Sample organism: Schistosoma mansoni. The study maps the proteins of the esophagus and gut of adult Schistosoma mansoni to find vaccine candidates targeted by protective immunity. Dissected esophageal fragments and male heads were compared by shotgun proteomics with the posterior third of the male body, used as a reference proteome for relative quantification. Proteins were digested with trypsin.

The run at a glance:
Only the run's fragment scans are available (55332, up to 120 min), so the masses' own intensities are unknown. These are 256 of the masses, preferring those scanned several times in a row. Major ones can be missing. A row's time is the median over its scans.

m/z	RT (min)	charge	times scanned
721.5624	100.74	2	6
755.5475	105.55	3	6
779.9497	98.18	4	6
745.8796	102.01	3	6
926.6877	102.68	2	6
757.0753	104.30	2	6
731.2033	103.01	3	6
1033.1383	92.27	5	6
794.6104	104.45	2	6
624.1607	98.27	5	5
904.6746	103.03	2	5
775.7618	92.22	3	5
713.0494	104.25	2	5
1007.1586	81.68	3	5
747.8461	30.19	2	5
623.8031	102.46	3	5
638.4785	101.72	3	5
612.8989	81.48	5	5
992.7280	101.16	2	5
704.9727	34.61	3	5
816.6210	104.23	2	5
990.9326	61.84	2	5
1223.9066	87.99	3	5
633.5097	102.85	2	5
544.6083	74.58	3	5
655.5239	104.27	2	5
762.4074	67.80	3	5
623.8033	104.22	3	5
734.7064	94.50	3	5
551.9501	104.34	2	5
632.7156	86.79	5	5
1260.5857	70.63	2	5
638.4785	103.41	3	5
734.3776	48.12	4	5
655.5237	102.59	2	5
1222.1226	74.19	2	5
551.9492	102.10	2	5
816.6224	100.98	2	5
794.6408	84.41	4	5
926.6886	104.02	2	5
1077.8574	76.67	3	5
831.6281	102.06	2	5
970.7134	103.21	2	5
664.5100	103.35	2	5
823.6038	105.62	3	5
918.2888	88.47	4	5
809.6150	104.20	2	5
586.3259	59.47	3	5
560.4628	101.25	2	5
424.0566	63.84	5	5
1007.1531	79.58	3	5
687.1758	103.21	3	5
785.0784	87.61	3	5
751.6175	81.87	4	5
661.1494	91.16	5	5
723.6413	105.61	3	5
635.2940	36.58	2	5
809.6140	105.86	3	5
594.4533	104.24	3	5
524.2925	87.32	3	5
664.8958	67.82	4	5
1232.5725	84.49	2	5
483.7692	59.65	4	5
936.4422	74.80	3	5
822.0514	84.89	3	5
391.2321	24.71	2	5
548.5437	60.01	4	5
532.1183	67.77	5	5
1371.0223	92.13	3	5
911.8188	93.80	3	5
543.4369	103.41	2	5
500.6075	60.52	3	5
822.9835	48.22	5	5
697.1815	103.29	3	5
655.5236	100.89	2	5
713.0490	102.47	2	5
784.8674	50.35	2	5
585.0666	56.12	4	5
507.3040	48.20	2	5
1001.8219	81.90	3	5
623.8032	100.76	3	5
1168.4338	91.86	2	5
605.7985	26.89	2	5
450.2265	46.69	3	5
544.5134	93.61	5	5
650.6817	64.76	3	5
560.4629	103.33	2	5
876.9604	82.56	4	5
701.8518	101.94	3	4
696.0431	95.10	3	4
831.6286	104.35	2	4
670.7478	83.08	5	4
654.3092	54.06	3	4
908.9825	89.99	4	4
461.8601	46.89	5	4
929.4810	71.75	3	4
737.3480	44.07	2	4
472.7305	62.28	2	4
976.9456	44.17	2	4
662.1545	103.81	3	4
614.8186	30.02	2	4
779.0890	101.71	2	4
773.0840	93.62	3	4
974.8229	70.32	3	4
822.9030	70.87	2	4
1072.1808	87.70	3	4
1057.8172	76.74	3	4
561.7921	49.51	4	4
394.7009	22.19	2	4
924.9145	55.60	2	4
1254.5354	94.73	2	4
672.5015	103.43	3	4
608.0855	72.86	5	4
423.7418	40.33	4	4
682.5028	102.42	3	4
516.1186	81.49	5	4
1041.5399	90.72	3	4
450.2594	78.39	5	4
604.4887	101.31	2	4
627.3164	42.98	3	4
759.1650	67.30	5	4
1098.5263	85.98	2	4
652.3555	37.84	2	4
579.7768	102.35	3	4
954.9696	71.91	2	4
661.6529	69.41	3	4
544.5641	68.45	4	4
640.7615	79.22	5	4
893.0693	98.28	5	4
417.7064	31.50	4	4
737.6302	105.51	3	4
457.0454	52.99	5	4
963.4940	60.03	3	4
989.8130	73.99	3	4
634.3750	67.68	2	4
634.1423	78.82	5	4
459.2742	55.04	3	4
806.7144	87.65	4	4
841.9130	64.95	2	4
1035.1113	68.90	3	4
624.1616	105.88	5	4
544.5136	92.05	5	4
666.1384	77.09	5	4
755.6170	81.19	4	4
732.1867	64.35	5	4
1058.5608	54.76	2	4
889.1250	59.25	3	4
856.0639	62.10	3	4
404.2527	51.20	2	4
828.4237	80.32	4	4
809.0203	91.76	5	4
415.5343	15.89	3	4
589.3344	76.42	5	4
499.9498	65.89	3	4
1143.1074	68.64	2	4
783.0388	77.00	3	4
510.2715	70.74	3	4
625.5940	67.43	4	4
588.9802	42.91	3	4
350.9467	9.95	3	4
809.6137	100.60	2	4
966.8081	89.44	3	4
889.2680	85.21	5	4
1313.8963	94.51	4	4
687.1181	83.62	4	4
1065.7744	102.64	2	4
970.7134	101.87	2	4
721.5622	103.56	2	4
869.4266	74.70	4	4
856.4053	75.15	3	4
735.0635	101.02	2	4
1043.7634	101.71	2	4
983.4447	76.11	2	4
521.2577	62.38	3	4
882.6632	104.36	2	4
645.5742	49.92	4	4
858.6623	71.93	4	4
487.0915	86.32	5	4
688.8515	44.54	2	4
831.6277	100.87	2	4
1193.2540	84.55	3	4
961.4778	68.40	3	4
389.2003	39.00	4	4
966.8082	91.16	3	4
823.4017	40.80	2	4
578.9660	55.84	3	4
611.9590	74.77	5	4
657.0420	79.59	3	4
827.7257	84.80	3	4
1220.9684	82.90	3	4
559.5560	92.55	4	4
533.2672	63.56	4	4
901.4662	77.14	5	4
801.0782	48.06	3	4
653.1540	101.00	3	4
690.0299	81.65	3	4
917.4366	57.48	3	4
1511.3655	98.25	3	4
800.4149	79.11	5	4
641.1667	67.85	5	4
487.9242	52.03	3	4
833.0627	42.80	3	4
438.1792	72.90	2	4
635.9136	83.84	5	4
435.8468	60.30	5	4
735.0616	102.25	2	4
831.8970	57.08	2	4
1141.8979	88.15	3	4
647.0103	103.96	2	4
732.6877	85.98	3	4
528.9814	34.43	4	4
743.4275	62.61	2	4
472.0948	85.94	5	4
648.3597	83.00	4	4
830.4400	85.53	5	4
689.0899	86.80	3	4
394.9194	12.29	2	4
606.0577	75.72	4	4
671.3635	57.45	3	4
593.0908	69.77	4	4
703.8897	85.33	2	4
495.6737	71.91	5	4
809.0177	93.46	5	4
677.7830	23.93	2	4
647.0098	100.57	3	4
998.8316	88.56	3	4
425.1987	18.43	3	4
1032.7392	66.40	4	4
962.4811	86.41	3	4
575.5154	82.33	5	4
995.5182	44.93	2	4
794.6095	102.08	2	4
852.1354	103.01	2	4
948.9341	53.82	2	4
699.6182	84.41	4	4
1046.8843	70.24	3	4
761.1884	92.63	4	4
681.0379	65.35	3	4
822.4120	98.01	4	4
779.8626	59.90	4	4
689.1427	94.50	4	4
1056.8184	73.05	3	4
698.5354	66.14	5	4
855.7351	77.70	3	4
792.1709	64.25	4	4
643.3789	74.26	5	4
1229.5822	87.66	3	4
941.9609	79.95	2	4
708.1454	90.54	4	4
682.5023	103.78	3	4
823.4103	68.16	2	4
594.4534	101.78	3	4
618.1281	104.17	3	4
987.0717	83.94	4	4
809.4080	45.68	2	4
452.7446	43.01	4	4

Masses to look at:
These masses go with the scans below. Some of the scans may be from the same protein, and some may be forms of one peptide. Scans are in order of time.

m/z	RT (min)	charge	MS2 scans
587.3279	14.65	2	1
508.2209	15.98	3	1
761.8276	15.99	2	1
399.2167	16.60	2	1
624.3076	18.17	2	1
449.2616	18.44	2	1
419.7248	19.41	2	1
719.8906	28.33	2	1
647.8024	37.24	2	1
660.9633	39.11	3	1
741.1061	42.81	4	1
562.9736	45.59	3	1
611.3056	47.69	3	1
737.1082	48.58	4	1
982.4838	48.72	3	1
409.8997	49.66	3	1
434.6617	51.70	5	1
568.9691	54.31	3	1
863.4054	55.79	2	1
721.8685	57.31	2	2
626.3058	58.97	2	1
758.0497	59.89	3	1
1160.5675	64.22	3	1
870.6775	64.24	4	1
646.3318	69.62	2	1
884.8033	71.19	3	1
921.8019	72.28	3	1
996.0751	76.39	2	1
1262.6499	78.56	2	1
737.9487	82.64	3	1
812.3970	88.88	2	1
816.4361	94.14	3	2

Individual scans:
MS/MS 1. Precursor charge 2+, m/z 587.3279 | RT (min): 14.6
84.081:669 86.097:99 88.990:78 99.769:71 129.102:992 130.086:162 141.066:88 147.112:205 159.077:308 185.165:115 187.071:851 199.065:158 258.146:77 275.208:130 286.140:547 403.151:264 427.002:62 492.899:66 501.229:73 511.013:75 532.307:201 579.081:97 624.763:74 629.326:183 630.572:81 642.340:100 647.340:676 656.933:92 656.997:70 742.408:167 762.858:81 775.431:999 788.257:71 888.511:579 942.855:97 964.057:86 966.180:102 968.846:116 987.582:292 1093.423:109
Interpreted peaks: 775.43 -> y6, 129.10 -> y1-H2O, 187.07 -> b2, 647.34 -> y5, 84.08 -> imm(K-NH3), 888.51 -> y7, 286.14 -> b3, 159.08 -> a2, 987.58 -> y8, 147.11 -> y1, 532.31 -> y4, 629.33 -> y5-H2O, 130.09 -> y1-NH3, 275.21 -> y2, 642.34 -> b6, 86.10 -> imm(L/I), 258.15 -> a3, 501.23 -> internal-KDEQ
Possible identities:
  GEVLKDEQKK (99%)

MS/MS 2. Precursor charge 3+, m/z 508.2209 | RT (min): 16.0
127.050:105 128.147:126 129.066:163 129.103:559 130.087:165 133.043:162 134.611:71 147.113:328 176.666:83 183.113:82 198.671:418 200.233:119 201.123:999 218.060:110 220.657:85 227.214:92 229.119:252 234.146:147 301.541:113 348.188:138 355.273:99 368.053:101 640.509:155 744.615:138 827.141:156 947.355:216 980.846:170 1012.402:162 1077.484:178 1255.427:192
Interpreted peaks: 201.12 -> a2, 129.10 -> y1-H2O, 147.11 -> y1, 229.12 -> b2, 1077.48 -> y9, 130.09 -> y1-NH3, 133.04 -> imm(C(cam)), 234.15 -> y2, 348.19 -> y3
Possible identities:
  VEC(+57.02)GEDDRVDNSK (90%)

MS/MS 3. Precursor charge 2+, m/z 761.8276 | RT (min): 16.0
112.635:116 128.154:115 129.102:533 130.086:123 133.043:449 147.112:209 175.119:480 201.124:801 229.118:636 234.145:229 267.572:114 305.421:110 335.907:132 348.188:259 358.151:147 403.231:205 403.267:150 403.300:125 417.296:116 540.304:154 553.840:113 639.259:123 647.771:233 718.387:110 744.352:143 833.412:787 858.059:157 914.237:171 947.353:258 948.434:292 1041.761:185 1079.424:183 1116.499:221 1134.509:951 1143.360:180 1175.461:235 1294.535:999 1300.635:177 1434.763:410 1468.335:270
Same neutral mass as scan 2, at another charge and at about the same time. Shared peaks include scan 2's b2, y1, y2 and y3.
Interpreted peaks: 1294.54 -> y11, 1134.51 -> y10, 201.12 -> a2, 833.41 -> y7, 229.12 -> b2, 129.10 -> y1-H2O, 133.04 -> imm(C(cam)), 948.43 -> y8, 348.19 -> y3, 1175.46 -> b10, 647.77 -> y11^2+, 234.15 -> y2, 1116.50 -> y10-H2O, 147.11 -> y1, 130.09 -> y1-NH3, 639.26 -> y11-NH3^2+, 718.39 -> y6
Possible identities:
  VEC(+57.02)GEDDRVDNSK (99%)

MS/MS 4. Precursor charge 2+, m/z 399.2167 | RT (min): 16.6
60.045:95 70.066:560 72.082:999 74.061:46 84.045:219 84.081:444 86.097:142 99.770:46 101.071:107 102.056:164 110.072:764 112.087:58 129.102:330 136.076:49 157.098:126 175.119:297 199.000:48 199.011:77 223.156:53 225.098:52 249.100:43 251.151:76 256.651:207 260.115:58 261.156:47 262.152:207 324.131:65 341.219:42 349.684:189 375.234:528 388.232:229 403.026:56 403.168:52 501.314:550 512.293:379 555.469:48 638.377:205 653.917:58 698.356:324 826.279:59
Interpreted peaks: 72.08 -> imm(V), 110.07 -> imm(H), 375.23 -> y3, 512.29 -> y4, 129.10 -> a2, 698.36 -> y6, 175.12 -> y1, 84.05 -> imm(E-H2O), 256.65 -> y4^2+, 262.15 -> y2, 349.68 -> y6^2+, 102.06 -> imm(E), 86.10 -> imm(L/I), 157.10 -> b2, 60.05 -> imm(S), 251.15 -> internal-HL, 324.13 -> internal-GEH, 112.09 -> imm(R-NH3), 223.16 -> internal-HL-CO
Possible identities:
  VGEHLSR (99%)

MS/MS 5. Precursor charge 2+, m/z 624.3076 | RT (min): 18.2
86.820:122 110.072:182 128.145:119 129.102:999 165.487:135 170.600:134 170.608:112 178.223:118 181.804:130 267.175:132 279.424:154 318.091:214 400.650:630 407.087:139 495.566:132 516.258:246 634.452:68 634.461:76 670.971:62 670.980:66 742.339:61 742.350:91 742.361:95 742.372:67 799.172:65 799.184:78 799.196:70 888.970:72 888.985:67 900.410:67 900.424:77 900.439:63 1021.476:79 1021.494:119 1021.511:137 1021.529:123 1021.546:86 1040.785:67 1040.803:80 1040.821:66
Interpreted peaks: 129.10 -> y1-H2O, 516.26 -> b4, 742.35 -> b6, 900.42 -> b8
Possible identities:
  IMRDPETGNSK (90%)

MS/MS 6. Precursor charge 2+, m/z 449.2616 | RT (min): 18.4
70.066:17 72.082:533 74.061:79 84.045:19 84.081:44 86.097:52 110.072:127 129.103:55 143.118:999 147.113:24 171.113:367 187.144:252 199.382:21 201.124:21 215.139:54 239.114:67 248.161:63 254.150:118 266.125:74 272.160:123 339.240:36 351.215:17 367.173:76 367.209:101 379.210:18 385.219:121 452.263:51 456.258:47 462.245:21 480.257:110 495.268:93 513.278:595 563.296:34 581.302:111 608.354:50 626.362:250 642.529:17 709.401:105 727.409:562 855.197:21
Interpreted peaks: 143.12 -> a2, 513.28 -> y5, 727.41 -> y7, 72.08 -> imm(V), 171.11 -> b2, 187.14 -> internal-TL-CO, 626.36 -> y6, 110.07 -> imm(H), 272.16 -> b3, 385.22 -> y3, 254.15 -> b3-H2O, 709.40 -> y7-H2O, 367.21 -> y3-H2O, 495.27 -> y5-H2O, 74.06 -> imm(T), 367.17 -> internal-GAHT, 266.13 -> internal-GAH, 239.11 -> internal-HT, 248.16 -> y2, 129.10 -> y1-H2O, 215.14 -> internal-TL, 86.10 -> imm(L/I), 608.35 -> y6-H2O, 456.26 -> y4, 84.08 -> imm(K-NH3), 147.11 -> y1, 201.12 -> internal-VT, 379.21 -> internal-LGAH
Possible identities:
  AVTLGAHTK (99%)

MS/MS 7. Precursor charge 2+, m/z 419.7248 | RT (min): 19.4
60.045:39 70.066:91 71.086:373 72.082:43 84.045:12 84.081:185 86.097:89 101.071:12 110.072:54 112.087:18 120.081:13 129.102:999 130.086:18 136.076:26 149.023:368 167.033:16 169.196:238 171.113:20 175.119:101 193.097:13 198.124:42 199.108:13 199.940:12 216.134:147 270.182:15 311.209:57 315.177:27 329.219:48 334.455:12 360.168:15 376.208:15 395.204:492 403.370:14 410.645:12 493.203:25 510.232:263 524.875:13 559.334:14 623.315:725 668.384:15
Interpreted peaks: 623.32 -> y5, 395.20 -> y3, 510.23 -> y4, 84.08 -> imm(K-NH3), 216.13 -> b2, 175.12 -> y1, 86.10 -> imm(L/I), 311.21 -> b3-H2O, 329.22 -> b3, 198.12 -> b2-H2O, 60.05 -> a1, 136.08 -> imm(Y), 493.20 -> y4-NH3, 112.09 -> imm(R-NH3), 376.21 -> y6^2+, 199.11 -> b2-NH3
Possible identities:
  SKLDGYR (99%)

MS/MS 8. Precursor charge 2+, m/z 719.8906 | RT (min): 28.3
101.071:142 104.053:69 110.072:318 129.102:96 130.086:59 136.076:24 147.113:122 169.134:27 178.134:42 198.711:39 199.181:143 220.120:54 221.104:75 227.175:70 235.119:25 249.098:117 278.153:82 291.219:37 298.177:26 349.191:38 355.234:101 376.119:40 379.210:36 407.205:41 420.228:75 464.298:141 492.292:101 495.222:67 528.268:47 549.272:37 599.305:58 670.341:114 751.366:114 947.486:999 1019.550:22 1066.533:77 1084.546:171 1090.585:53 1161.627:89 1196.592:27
Interpreted peaks: 947.49 -> y9, 110.07 -> imm(H), 1084.55 -> y10, 199.18 -> a2, 101.07 -> imm(Q), 464.30 -> a4, 147.11 -> y1, 751.37 -> y7, 355.23 -> b3, 492.29 -> b4, 129.10 -> y1-H2O, 1161.63 -> b11, 278.15 -> y2, 1066.53 -> y10-H2O, 420.23 -> y4, 227.18 -> b2, 104.05 -> imm(M), 130.09 -> y1-NH3, 599.31 -> internal-PVTTEA, 1090.59 -> b10, 528.27 -> internal-PVTTE, 349.19 -> y3, 549.27 -> y5, 379.21 -> internal-IQH, 298.18 -> internal-PVT, 235.12 -> internal-HP, 1019.55 -> b9
Possible identities:
  IIQHPVTTEAAMK (99%)

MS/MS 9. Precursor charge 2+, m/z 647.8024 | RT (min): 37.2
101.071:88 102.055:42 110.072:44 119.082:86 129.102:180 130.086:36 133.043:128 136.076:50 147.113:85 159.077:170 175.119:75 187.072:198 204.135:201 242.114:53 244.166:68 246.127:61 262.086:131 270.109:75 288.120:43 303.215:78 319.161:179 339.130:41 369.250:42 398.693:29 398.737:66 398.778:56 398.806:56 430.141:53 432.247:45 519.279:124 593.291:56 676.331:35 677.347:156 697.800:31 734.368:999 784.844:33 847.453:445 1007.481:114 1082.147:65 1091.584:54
Interpreted peaks: 734.37 -> y8, 847.45 -> y9, 204.14 -> y2, 187.07 -> b2, 129.10 -> y1-H2O, 319.16 -> y3, 159.08 -> a2, 677.35 -> y7, 262.09 -> internal-TC(+57.02), 133.04 -> imm(C(cam)), 519.28 -> y5, 1007.48 -> y10, 147.11 -> y1, 270.11 -> b3-H2O, 430.14 -> b4-H2O, 432.25 -> y4, 288.12 -> b3, 130.09 -> y1-NH3
Possible identities:
  DATC(+57.02)LGSASLDGK (99%)

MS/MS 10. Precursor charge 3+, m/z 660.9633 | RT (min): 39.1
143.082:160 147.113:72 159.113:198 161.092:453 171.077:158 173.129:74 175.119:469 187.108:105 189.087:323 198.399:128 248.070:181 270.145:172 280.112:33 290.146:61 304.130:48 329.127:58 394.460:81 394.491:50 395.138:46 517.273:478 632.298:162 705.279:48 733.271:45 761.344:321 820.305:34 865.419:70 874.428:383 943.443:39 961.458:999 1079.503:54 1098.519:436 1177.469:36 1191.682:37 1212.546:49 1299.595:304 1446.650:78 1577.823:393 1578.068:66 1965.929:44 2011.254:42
Interpreted peaks: 961.46 -> y8, 517.27 -> y4, 175.12 -> y1, 161.09 -> a2, 1098.52 -> y9, 874.43 -> y7, 189.09 -> b2, 761.34 -> y6, 1299.60 -> y11, 159.11 -> internal-SV-CO, 248.07 -> internal-SC(+57.02), 270.15 -> b3-H2O, 632.30 -> y5, 171.08 -> b2-H2O, 187.11 -> internal-SV, 1446.65 -> y12, 290.15 -> y2, 395.14 -> internal-SC(+57.02)F, 943.44 -> y8-H2O
Possible identities:
  TSVSC(+57.02)FSNHSIEDNIDR (99%)

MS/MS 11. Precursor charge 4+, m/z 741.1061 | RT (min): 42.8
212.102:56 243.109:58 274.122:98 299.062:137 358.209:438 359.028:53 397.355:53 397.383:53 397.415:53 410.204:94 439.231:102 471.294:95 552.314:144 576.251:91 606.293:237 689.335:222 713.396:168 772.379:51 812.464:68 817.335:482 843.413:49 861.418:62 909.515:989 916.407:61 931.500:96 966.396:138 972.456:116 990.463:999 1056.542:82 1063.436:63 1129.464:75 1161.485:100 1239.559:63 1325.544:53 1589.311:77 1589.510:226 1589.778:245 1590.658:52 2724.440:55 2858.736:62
Interpreted peaks: 990.46 -> b9, 909.52 -> y8, 358.21 -> y3, 689.34 -> b6, 713.40 -> y6, 552.31 -> internal-PVNQL, 972.46 -> b9-H2O, 439.23 -> internal-SHIT, 471.29 -> y4, 410.20 -> internal-PPTN, 576.25 -> b5, 1056.54 -> y9, 812.46 -> y7, 861.42 -> b8, 243.11 -> internal-NQ, 212.10 -> internal-PN, 772.38 -> b7-H2O, 843.41 -> b8-H2O
Possible identities:
  VDHSHITAEPPTNYEDVM(+15.99)PVNQLPNK (90%)

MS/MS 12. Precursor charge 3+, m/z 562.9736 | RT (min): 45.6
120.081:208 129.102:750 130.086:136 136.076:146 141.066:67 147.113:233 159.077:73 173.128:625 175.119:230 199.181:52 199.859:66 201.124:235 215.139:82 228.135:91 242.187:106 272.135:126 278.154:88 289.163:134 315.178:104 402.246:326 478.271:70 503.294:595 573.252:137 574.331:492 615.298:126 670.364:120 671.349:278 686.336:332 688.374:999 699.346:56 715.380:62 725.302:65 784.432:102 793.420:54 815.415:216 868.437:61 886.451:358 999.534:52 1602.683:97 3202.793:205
Interpreted peaks: 688.37 -> y6, 173.13 -> a2, 503.29 -> y4, 574.33 -> y5, 886.45 -> b8, 402.25 -> y3, 671.35 -> y6-NH3, 201.12 -> b2, 175.12 -> y1, 815.42 -> b7, 289.16 -> y2, 272.14 -> y2-NH3, 670.36 -> y6-H2O, 242.19 -> internal-LK, 784.43 -> y7-NH3, 228.14 -> internal-LN, 215.14 -> internal-TI, 868.44 -> b8-H2O, 999.53 -> b9
Possible identities:
  SILKEEDALNATINR (99%)

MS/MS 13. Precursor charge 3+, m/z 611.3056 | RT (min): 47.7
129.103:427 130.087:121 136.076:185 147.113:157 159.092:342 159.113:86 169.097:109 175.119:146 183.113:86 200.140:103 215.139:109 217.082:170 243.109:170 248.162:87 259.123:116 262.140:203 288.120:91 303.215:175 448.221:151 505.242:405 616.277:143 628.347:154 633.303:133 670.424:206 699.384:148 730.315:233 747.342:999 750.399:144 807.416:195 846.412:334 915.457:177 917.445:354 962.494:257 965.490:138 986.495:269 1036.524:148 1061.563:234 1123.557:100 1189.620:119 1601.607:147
Interpreted peaks: 747.34 -> y6, 129.10 -> y1-H2O, 505.24 -> y4, 917.45 -> y8, 159.09 -> imm(W), 846.41 -> y7, 986.50 -> b9, 730.32 -> y6-NH3, 262.14 -> y2, 915.46 -> b8, 243.11 -> internal-NQ, 217.08 -> internal-SE, 147.11 -> y1, 628.35 -> b5, 448.22 -> y3, 699.38 -> b6, 616.28 -> y5-NH3, 633.30 -> y5, 130.09 -> y1-NH3, 200.14 -> b2, 288.12 -> internal-ASE, 183.11 -> b2-NH3
Possible identities:
  AKEWLASEAVNQGWDK (99%)

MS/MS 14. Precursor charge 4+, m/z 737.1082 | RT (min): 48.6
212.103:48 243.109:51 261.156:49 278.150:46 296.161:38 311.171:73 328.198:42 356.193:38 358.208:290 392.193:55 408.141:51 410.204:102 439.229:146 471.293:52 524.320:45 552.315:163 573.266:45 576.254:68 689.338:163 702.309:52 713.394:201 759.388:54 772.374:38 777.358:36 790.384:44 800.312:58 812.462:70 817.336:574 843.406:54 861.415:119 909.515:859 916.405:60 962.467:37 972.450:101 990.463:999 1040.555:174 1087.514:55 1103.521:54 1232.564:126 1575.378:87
Relative to scan 11, this peptide measures about 15.99 Da lighter. Recurring here: scan 11's b6, b8, b9, y3, y4, y6, y7 and y8. Shifted by that mass: scan 11's y9 to 1040.56.
Interpreted peaks: 990.46 -> b9, 909.52 -> y8, 358.21 -> y3, 713.39 -> y6, 1040.56 -> y9, 552.32 -> internal-PVNQL, 689.34 -> b6, 439.23 -> internal-SHIT, 861.42 -> b8, 410.20 -> internal-PPTN, 972.45 -> b9-H2O, 311.17 -> internal-PVN, 812.46 -> y7, 576.25 -> b5, 1087.51 -> b10, 843.41 -> b8-H2O, 702.31 -> internal-PPTNYE, 471.29 -> y4, 243.11 -> internal-NQ, 408.14 -> internal-YED, 261.16 -> y2, 212.10 -> internal-PN, 278.15 -> internal-PPT-H2O, 573.27 -> internal-PPTNY, 790.38 -> b7, 772.37 -> b7-H2O, 296.16 -> internal-PPT, 356.19 -> internal-NQL, 962.47 -> a9
Possible identities:
  VDHSHITAEPPTNYEDVMPVNQLPNK (99%)

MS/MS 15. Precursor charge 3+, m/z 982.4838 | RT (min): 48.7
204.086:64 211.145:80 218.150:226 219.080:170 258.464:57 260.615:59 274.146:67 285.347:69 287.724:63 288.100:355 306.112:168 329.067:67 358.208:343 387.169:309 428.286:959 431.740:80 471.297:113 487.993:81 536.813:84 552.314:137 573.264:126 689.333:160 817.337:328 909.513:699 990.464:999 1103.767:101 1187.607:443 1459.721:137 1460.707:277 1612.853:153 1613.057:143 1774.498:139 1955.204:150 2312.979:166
Same neutral mass as scan 14, in a different charge state and at about the same time. Recurring here: scan 14's b6, b9, y3, y4 and y8.
Interpreted peaks: 990.46 -> b9, 909.51 -> y8, 358.21 -> y3, 689.33 -> b6, 552.31 -> internal-PVNQL, 573.26 -> internal-PPTNY, 471.30 -> y4
Possible identities:
  VDHSHITAEPPTNYEDVMPVNQLPNK (60%)

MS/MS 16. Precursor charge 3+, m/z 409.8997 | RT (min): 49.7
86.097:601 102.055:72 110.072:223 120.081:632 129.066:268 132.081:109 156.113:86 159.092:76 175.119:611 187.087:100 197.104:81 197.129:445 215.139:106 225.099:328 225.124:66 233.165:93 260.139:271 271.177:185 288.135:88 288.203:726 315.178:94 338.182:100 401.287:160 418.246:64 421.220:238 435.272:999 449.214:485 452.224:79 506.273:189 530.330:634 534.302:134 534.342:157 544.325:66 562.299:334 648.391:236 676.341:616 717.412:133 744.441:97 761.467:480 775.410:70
Interpreted peaks: 435.27 -> y3, 288.20 -> y2, 120.08 -> imm(F), 676.34 -> b6-H2O, 175.12 -> y1, 86.10 -> imm(L/I), 449.21 -> b4-H2O, 761.47 -> y6, 562.30 -> b5-H2O, 225.10 -> internal-SH, 110.07 -> imm(H), 271.18 -> y2-NH3, 534.34 -> y4, 215.14 -> a2, 338.18 -> internal-LSH, 744.44 -> y6-NH3, 197.10 -> internal-SH-CO, 452.22 -> internal-SHLN, 102.06 -> a1, 775.41 -> b7-H2O, 225.12 -> b2-H2O, 418.25 -> y3-NH3
Possible identities:
  ELSHLNVFLR (99%)

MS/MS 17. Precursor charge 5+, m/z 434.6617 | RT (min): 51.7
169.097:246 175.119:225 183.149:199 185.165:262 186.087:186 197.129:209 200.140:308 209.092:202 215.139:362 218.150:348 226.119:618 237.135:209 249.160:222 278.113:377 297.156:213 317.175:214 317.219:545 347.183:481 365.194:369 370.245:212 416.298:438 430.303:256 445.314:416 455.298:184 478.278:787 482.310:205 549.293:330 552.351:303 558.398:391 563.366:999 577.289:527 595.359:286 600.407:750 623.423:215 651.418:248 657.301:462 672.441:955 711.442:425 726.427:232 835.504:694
Interpreted peaks: 672.44 -> y6, 835.50 -> y7, 317.22 -> y3, 445.31 -> y4, 558.40 -> y5, 218.15 -> y2, 200.14 -> y2-H2O, 552.35 -> internal-PAIKAA, 595.36 -> b6, 297.16 -> b3-NH3, 370.25 -> internal-KAAV, 186.09 -> b2, 455.30 -> internal-NIKV
Possible identities:
  ANKPAIKAAVQELYNIKVAK (90%)
Looks chimeric with: HVQLPQGILGIK/3 at m/z 434.93, with 237.14 -> b2, 365.19 -> b3, 430.30 -> y4, 478.28 -> b4, 600.41 -> y6

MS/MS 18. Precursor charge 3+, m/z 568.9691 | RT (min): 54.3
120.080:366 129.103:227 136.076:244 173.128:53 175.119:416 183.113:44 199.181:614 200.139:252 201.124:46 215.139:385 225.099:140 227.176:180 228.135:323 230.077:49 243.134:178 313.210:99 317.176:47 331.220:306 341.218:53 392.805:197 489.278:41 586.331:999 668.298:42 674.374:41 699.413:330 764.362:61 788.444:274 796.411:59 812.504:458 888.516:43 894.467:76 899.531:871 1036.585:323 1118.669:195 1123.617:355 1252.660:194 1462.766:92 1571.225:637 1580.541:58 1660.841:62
Interpreted peaks: 175.12 -> y1, 215.14 -> a2, 120.08 -> imm(F), 331.22 -> y2, 788.44 -> y6-NH3, 1118.67 -> y9, 243.13 -> b2, 313.21 -> y2-H2O, 1462.77 -> y12, 796.41 -> y13^2+, 674.37 -> y11^2+
Possible identities:
  IEDNDTLVFIVDRR (90%)
Looks chimeric with: ILNIESHSLLPNSLR/3 at m/z 569.33, with 227.18 -> b2, 341.22 -> b3, 489.28 -> y4, 586.33 -> y5, 699.41 -> y6, 812.50 -> y7, 894.47 -> b8, 899.53 -> y8, 1036.59 -> y9, 1123.62 -> y10, 1252.66 -> y11

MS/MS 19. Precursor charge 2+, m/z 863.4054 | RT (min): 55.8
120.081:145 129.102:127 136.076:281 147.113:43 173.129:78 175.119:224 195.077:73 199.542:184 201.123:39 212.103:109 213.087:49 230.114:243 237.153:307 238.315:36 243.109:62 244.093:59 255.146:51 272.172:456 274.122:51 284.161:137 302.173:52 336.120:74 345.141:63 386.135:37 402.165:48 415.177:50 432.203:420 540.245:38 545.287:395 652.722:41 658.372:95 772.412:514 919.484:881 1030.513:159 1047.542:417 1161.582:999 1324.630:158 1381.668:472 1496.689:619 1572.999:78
Interpreted peaks: 1161.58 -> y9, 919.48 -> y7, 1496.69 -> y12, 772.41 -> y6, 1381.67 -> y11, 272.17 -> y2, 432.20 -> y3, 1047.54 -> y8, 545.29 -> y4, 136.08 -> imm(Y), 230.11 -> b2, 175.12 -> y1, 1030.51 -> y8-NH3, 120.08 -> imm(F), 212.10 -> b2-H2O, 658.37 -> y5, 336.12 -> internal-DGY, 345.14 -> b3, 243.11 -> internal-NQ, 244.09 -> internal-QD, 255.15 -> y2-NH3, 274.12 -> internal-LC(+57.02), 415.18 -> y3-NH3, 213.09 -> b2-NH3, 402.17 -> b4
Possible identities:
  TQDGYNQFNILC(+57.02)PR (99%)

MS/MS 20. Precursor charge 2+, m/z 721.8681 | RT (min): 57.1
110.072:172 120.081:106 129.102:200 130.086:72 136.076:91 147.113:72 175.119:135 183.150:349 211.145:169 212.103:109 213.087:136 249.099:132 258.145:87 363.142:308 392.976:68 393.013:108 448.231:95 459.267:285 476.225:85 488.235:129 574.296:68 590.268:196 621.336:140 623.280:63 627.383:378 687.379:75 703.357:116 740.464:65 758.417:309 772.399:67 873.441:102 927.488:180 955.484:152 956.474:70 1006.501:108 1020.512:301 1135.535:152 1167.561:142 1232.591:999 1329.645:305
Interpreted peaks: 1232.59 -> y11, 183.15 -> a2, 758.42 -> y7, 1329.65 -> y12, 1020.51 -> y9, 459.27 -> y4, 211.15 -> b2, 1135.54 -> y10, 213.09 -> internal-PD, 175.12 -> y1, 120.08 -> imm(F), 873.44 -> y8, 687.38 -> y6, 574.30 -> y5
Possible identities:
  LPPDFDALDVANR (99%)

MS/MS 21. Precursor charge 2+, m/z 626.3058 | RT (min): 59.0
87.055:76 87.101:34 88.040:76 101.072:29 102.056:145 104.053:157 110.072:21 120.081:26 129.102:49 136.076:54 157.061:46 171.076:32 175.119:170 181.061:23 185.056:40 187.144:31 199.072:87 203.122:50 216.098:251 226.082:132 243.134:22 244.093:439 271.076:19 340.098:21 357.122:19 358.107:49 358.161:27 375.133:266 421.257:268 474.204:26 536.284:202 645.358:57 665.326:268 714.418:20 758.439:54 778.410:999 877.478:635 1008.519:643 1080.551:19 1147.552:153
Interpreted peaks: 778.41 -> y6, 1008.52 -> y8, 877.48 -> y7, 244.09 -> b2, 421.26 -> y3, 665.33 -> y5, 375.13 -> b3, 216.10 -> a2, 536.28 -> y4, 175.12 -> y1, 104.05 -> imm(M), 102.06 -> imm(E), 226.08 -> b2-H2O, 87.06 -> a1, 88.04 -> imm(D), 358.11 -> b3-NH3, 358.16 -> internal-LED, 120.08 -> imm(F), 474.20 -> b4, 243.13 -> internal-LE, 357.12 -> b3-H2O
Possible identities:
  NEMVLEDFVR (99%)

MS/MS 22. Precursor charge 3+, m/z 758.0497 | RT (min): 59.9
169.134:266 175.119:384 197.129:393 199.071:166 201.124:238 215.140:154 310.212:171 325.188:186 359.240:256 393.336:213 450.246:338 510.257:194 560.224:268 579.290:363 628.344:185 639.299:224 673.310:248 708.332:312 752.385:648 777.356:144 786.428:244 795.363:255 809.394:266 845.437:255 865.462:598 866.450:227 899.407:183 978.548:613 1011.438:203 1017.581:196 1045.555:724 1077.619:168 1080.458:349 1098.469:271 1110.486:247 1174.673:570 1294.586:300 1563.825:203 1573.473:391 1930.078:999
Interpreted peaks: 752.39 -> y6, 978.55 -> y8, 865.46 -> y7, 1174.67 -> y10, 197.13 -> internal-PV, 579.29 -> b6, 1080.46 -> b11-H2O, 450.25 -> b5, 708.33 -> b7, 1294.59 -> b13, 1098.47 -> b11, 169.13 -> internal-PV-CO, 795.36 -> b8, 639.30 -> y5, 1011.44 -> b10, 510.26 -> y4, 310.21 -> internal-PVL, 1077.62 -> y9, 777.36 -> b8-H2O
Possible identities:
  HAAGIEESSESPVLIIEFESK (99%)
Looks chimeric with: LTQPLRPPNPLTVEEIDALR/3 at m/z 758.09, with 175.12 -> y1, 215.14 -> b2, 359.24 -> y3, 845.44 -> y7, 1017.58 -> b9, 1045.56 -> y9, 1930.08 -> y17

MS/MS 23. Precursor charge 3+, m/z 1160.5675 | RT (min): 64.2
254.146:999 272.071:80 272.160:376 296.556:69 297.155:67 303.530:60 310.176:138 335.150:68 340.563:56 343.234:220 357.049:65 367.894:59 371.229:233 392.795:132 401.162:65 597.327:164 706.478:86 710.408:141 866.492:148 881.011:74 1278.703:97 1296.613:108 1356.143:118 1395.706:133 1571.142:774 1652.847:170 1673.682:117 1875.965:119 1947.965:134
Interpreted peaks: 272.16 -> b3, 371.23 -> b4, 343.23 -> a4, 1652.85 -> y16, 597.33 -> y5, 866.49 -> y8, 710.41 -> y6, 310.18 -> y2, 1947.97 -> y19, 1395.71 -> y13
Possible identities:
  VTAVQC(+57.02)IDSDGLC(+57.02)IASHGTVNDQTAGVLSSIYK (90%)

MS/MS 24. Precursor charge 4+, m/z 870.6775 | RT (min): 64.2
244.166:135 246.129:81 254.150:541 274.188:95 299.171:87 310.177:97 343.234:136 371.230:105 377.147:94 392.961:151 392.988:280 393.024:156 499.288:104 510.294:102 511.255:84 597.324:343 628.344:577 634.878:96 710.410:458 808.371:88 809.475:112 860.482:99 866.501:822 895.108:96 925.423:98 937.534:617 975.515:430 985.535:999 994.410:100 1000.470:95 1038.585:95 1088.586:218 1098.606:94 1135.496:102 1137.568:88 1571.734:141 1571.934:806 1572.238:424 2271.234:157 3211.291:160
Same neutral mass as scan 23, in a different charge state and at about the same time. Recurring here: scan 23's b4, y2, y5, y6 and y8.
Interpreted peaks: 866.50 -> y8, 937.53 -> y9, 254.15 -> b3-H2O, 710.41 -> y6, 597.32 -> y5, 343.23 -> a4, 244.17 -> a3, 809.48 -> y7, 371.23 -> b4, 499.29 -> b5, 510.29 -> y4, 310.18 -> y2, 1038.59 -> y10, 299.17 -> internal-AVQ
Possible identities:
  VTAVQC(+57.02)IDSDGLC(+57.02)IASHGTVNDQTAGVLSSIYK (90%)

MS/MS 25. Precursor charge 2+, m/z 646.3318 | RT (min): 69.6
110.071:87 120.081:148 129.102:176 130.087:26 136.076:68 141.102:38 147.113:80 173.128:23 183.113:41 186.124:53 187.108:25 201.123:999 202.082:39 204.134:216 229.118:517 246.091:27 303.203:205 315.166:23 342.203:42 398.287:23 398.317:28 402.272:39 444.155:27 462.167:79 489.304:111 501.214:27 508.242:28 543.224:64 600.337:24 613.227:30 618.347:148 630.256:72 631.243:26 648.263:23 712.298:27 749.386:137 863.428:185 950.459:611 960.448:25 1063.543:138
Interpreted peaks: 201.12 -> a2, 950.46 -> y9, 229.12 -> b2, 204.13 -> y2, 303.20 -> y3, 863.43 -> y8, 129.10 -> y1-H2O, 618.35 -> y6, 1063.54 -> y10, 749.39 -> y7, 489.30 -> y5, 147.11 -> y1, 462.17 -> internal-SNME, 186.12 -> y2-H2O, 342.20 -> b3, 402.27 -> y4, 202.08 -> internal-SN, 246.09 -> internal-NM, 130.09 -> y1-NH3, 187.11 -> y2-NH3, 600.34 -> y6-H2O, 315.17 -> internal-LSN
Possible identities:
  DLLSNMESVVGK (99%)

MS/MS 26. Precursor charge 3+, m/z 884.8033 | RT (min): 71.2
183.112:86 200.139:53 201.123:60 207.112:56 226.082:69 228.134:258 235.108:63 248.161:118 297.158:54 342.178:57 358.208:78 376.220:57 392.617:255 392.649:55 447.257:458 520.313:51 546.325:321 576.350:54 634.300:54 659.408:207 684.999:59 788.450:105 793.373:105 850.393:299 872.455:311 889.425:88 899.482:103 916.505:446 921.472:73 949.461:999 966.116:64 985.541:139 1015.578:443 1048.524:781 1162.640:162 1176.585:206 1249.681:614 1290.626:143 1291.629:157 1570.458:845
Interpreted peaks: 949.46 -> b9, 1048.52 -> b10, 1249.68 -> y11, 447.26 -> y4, 916.51 -> y8, 1015.58 -> y9, 546.33 -> y5, 850.39 -> b8, 228.13 -> internal-VQ, 659.41 -> y6, 1176.59 -> b11, 1162.64 -> y10, 1291.63 -> b12 13C, 1290.63 -> b12, 248.16 -> y2, 788.45 -> y7, 793.37 -> b7, 899.48 -> y8-NH3, 183.11 -> b2-NH3, 358.21 -> y3-H2O, 921.47 -> a9, 235.11 -> internal-SF, 201.12 -> internal-IS, 376.22 -> y3, 342.18 -> internal-VQN, 207.11 -> internal-SF-CO, 200.14 -> b2
Possible identities:
  KAVESYDGVVQNISFVQEIVAQTK (99%)

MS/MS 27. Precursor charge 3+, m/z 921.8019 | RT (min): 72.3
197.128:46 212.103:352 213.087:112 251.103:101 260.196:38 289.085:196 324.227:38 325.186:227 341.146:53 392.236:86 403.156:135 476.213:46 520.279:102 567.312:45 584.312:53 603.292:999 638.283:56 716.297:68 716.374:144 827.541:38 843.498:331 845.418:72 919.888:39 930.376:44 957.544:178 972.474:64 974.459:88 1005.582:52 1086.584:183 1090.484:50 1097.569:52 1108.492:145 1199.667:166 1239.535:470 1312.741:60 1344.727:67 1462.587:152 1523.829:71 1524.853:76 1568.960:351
Interpreted peaks: 1239.54 -> b12, 843.50 -> y7, 325.19 -> internal-PNL, 1086.58 -> y9, 957.54 -> y8, 1199.67 -> y10, 1108.49 -> b11, 520.28 -> y4, 1523.83 -> y13, 1312.74 -> y11, 341.15 -> internal-ENP, 584.31 -> internal-PLIME, 1090.48 -> b11-H2O, 567.31 -> internal-PNLLE, 324.23 -> internal-PLI, 260.20 -> y2
Possible identities:
  NSAETPGHNSLMPNLLENPLIMEIK as its M+1 isotope (90%)

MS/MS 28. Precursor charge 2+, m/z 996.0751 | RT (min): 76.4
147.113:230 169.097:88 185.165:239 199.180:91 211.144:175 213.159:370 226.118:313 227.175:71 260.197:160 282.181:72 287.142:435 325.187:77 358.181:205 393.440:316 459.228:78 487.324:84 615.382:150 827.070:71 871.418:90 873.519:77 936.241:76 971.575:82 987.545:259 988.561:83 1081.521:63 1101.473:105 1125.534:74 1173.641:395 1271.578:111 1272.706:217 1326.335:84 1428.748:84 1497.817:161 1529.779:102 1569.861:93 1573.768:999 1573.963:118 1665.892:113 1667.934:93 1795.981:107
Interpreted peaks: 1173.64 -> y10, 213.16 -> b2, 185.17 -> a2, 147.11 -> y1, 1272.71 -> y11, 1497.82 -> y13, 260.20 -> y2, 1665.89 -> y15, 487.32 -> y4, 971.58 -> y8, 325.19 -> internal-PQV, 282.18 -> internal-LPA
Possible identities:
  LVLPAPQVSDLELENLIK (99%)

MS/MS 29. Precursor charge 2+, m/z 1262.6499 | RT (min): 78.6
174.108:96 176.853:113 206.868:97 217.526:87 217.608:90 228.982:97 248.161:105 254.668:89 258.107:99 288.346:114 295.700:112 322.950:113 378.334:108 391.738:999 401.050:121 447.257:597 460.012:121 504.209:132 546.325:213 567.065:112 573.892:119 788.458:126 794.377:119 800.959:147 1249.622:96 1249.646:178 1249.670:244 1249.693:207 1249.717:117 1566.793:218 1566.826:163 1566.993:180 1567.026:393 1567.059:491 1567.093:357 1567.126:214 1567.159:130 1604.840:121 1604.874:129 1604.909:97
Compared with scan 26, the neutral mass is about 128.10 Da lighter. Shared peaks include that scan's y2, y4, y5, y7 and y11.
Interpreted peaks: 447.26 -> y4, 1249.67 -> y11, 546.33 -> y5, 1604.87 -> y14, 788.46 -> y7, 248.16 -> y2
Possible identities:
  AVESYDGVVQNISFVQEIVAQTK (90%)

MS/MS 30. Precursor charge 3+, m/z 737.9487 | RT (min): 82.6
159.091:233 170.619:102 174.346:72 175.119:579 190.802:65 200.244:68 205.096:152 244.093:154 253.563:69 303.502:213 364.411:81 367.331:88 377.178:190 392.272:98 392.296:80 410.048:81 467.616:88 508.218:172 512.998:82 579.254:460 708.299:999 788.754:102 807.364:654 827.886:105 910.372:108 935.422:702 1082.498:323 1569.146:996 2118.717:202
Interpreted peaks: none
Possible identities: no reliable match

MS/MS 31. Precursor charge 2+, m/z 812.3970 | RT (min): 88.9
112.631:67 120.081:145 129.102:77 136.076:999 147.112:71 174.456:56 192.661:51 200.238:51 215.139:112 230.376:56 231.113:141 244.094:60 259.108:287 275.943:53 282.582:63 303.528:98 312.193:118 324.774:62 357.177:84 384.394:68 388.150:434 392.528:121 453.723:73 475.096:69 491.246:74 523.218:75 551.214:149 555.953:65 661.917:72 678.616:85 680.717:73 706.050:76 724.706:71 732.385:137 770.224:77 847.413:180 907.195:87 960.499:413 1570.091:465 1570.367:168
Interpreted peaks: 136.08 -> imm(Y), 388.15 -> b3, 960.50 -> y8, 259.11 -> b2, 847.41 -> y7, 551.21 -> b4, 120.08 -> imm(F), 231.11 -> a2, 732.39 -> y6, 357.18 -> internal-LDQ, 129.10 -> y1-H2O, 523.22 -> a4, 491.25 -> y4, 147.11 -> y1, 244.09 -> internal-DQ
Possible identities:
  (-17.03)-QFEYILDQLNETK (99%)

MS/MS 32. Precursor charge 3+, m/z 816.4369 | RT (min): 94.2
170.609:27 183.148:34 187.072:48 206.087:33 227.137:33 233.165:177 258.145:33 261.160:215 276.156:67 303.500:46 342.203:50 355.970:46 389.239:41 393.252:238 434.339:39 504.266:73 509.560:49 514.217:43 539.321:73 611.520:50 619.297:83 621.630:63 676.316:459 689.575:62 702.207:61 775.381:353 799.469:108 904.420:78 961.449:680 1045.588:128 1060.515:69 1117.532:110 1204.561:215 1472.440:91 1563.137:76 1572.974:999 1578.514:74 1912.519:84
Interpreted peaks: 961.45 -> y9, 676.32 -> y6, 775.38 -> y7, 1204.56 -> y12, 261.16 -> b2, 233.17 -> a2, 1045.59 -> b10, 1117.53 -> y11, 799.47 -> b8-H2O, 619.30 -> y5, 904.42 -> y8, 504.27 -> y4, 1060.52 -> y10, 276.16 -> y2, 342.20 -> internal-LLD, 187.07 -> internal-GE, 389.24 -> y3, 258.15 -> y2-H2O
Possible identities:
  LFLSAATLLDVVSGVGEVGDDIEK (99%)

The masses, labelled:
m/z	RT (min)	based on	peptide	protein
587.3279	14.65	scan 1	GEVLKDEQKK	Caprin-1 (G4VEP8)
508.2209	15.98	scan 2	VEC(+57.02)GEDDRVDNSK	Elongation factor Ts, mitochondrial (G4V8Y1)
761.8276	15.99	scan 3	VEC(+57.02)GEDDRVDNSK	Elongation factor Ts, mitochondrial (G4V8Y1)
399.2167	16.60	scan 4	VGEHLSR	Elongation factor Ts, mitochondrial (G4V8Y1)
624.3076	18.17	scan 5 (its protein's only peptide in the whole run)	IMRDPETGNSK	Splicing factor 3B subunit 4 (G4LZ80) (rests on one peptide)
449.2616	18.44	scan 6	AVTLGAHTK	Putative 60s ribosomal protein L23a (G4V6P4)
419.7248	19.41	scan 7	SKLDGYR	Caprin-1 (G4VEP8)
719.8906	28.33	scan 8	IIQHPVTTEAAMK	Putative 60s ribosomal protein L23a (G4V6P4)
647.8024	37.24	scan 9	DATC(+57.02)LGSASLDGK	Ge1_WD40 domain-containing protein (A0A3Q0KLN6)
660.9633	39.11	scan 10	TSVSC(+57.02)FSNHSIEDNIDR	Caprin-1 (G4VEP8)
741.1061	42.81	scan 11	VDHSHITAEPPTNYEDVM(+15.99)PVNQLPNK	Caprin-1 (G4VEP8)
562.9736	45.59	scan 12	SILKEEDALNATINR	Ge1_WD40 domain-containing protein (A0A3Q0KLN6)
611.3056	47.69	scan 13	AKEWLASEAVNQGWDK	Elongation factor Ts, mitochondrial (G4V8Y1)
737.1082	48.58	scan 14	VDHSHITAEPPTNYEDVMPVNQLPNK	Caprin-1 (G4VEP8)
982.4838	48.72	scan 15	VDHSHITAEPPTNYEDVMPVNQLPNK (uncertain)	Caprin-1 (G4VEP8), if the peptide is right
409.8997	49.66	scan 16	ELSHLNVFLR	Vta1 domain-containing protein (G4VTT5)
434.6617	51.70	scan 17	ANKPAIKAAVQELYNIKVAK	Putative 60s ribosomal protein L23a (G4V6P4)
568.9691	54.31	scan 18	IEDNDTLVFIVDRR	Putative 60s ribosomal protein L23a (G4V6P4)
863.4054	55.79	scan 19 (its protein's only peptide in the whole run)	TQDGYNQFNILC(+57.02)PR	Guanine nucleotide exchange factor mss4,putative (G4LUP9) (rests on one peptide)
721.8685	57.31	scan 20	LPPDFDALDVANR	Putative 60s ribosomal protein L23a (G4V6P4)
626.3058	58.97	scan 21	NEMVLEDFVR	Elongation factor Ts, mitochondrial (G4V8Y1)
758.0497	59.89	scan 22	HAAGIEESSESPVLIIEFESK	Late endosomal/lysosomal adaptor and MAPK and MTOR activator 5 (A0A3Q0KVC2)
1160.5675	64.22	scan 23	VTAVQC(+57.02)IDSDGLC(+57.02)IASHGTVNDQTAGVLSSIYK	Late endosomal/lysosomal adaptor and MAPK and MTOR activator 5 (A0A3Q0KVC2)
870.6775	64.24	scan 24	VTAVQC(+57.02)IDSDGLC(+57.02)IASHGTVNDQTAGVLSSIYK	Late endosomal/lysosomal adaptor and MAPK and MTOR activator 5 (A0A3Q0KVC2)
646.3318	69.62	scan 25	DLLSNMESVVGK	Caprin-1 (G4VEP8)
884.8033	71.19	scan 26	KAVESYDGVVQNISFVQEIVAQTK	Caprin-1 (G4VEP8)
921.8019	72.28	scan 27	NSAETPGHNSLMPNLLENPLIMEIK as its M+1 isotope	Ge1_WD40 domain-containing protein (A0A3Q0KLN6)
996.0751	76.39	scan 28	LVLPAPQVSDLELENLIK	Cell division control protein, putative (A0A3Q0KLK0)
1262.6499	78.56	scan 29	AVESYDGVVQNISFVQEIVAQTK	Caprin-1 (G4VEP8)
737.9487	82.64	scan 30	unknown	-
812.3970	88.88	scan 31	(-17.03)-QFEYILDQLNETK	Ge1_WD40 domain-containing protein (A0A3Q0KLN6)
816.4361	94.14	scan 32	LFLSAATLLDVVSGVGEVGDDIEK	Vta1 domain-containing protein (G4VTT5)

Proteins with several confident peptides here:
- Scans 1, 7, 10, 11, 14, 25, 26 and 29: 7 peptides of Caprin-1 (G4VEP8). These scans cover residues 30-36, 42-86 and 305-347 of its 517 residues. Scan 15 may belong here too.
- Scans 2, 3, 4, 13 and 21: 4 peptides of Elongation factor Ts, mitochondrial (G4V8Y1). These scans cover residues 60-75 and 283-312 of its 314 residues.
- Scans 6, 8, 17, 18 and 20: 5 peptides of Putative 60s ribosomal protein L23a (G4V6P4). These scans cover residues 68-76, 117-129, 131-164 and 181-193 of its 197 residues.
- Scans 9, 12, 27 and 31: 4 peptides of Ge1_WD40 domain-containing protein (A0A3Q0KLN6). These scans cover residues 282-294, 599-623, 912-926 and 978-990 of its 1542 residues.
- Scans 16 and 32: 2 peptides of Vta1 domain-containing protein (G4VTT5). These scans cover residues 9-18 and 113-136 of its 258 residues.
- Scans 22, 23 and 24: 2 peptides of Late endosomal/lysosomal adaptor and MAPK and MTOR activator 5 (A0A3Q0KVC2). These scans cover residues 18-71 of its 89 residues.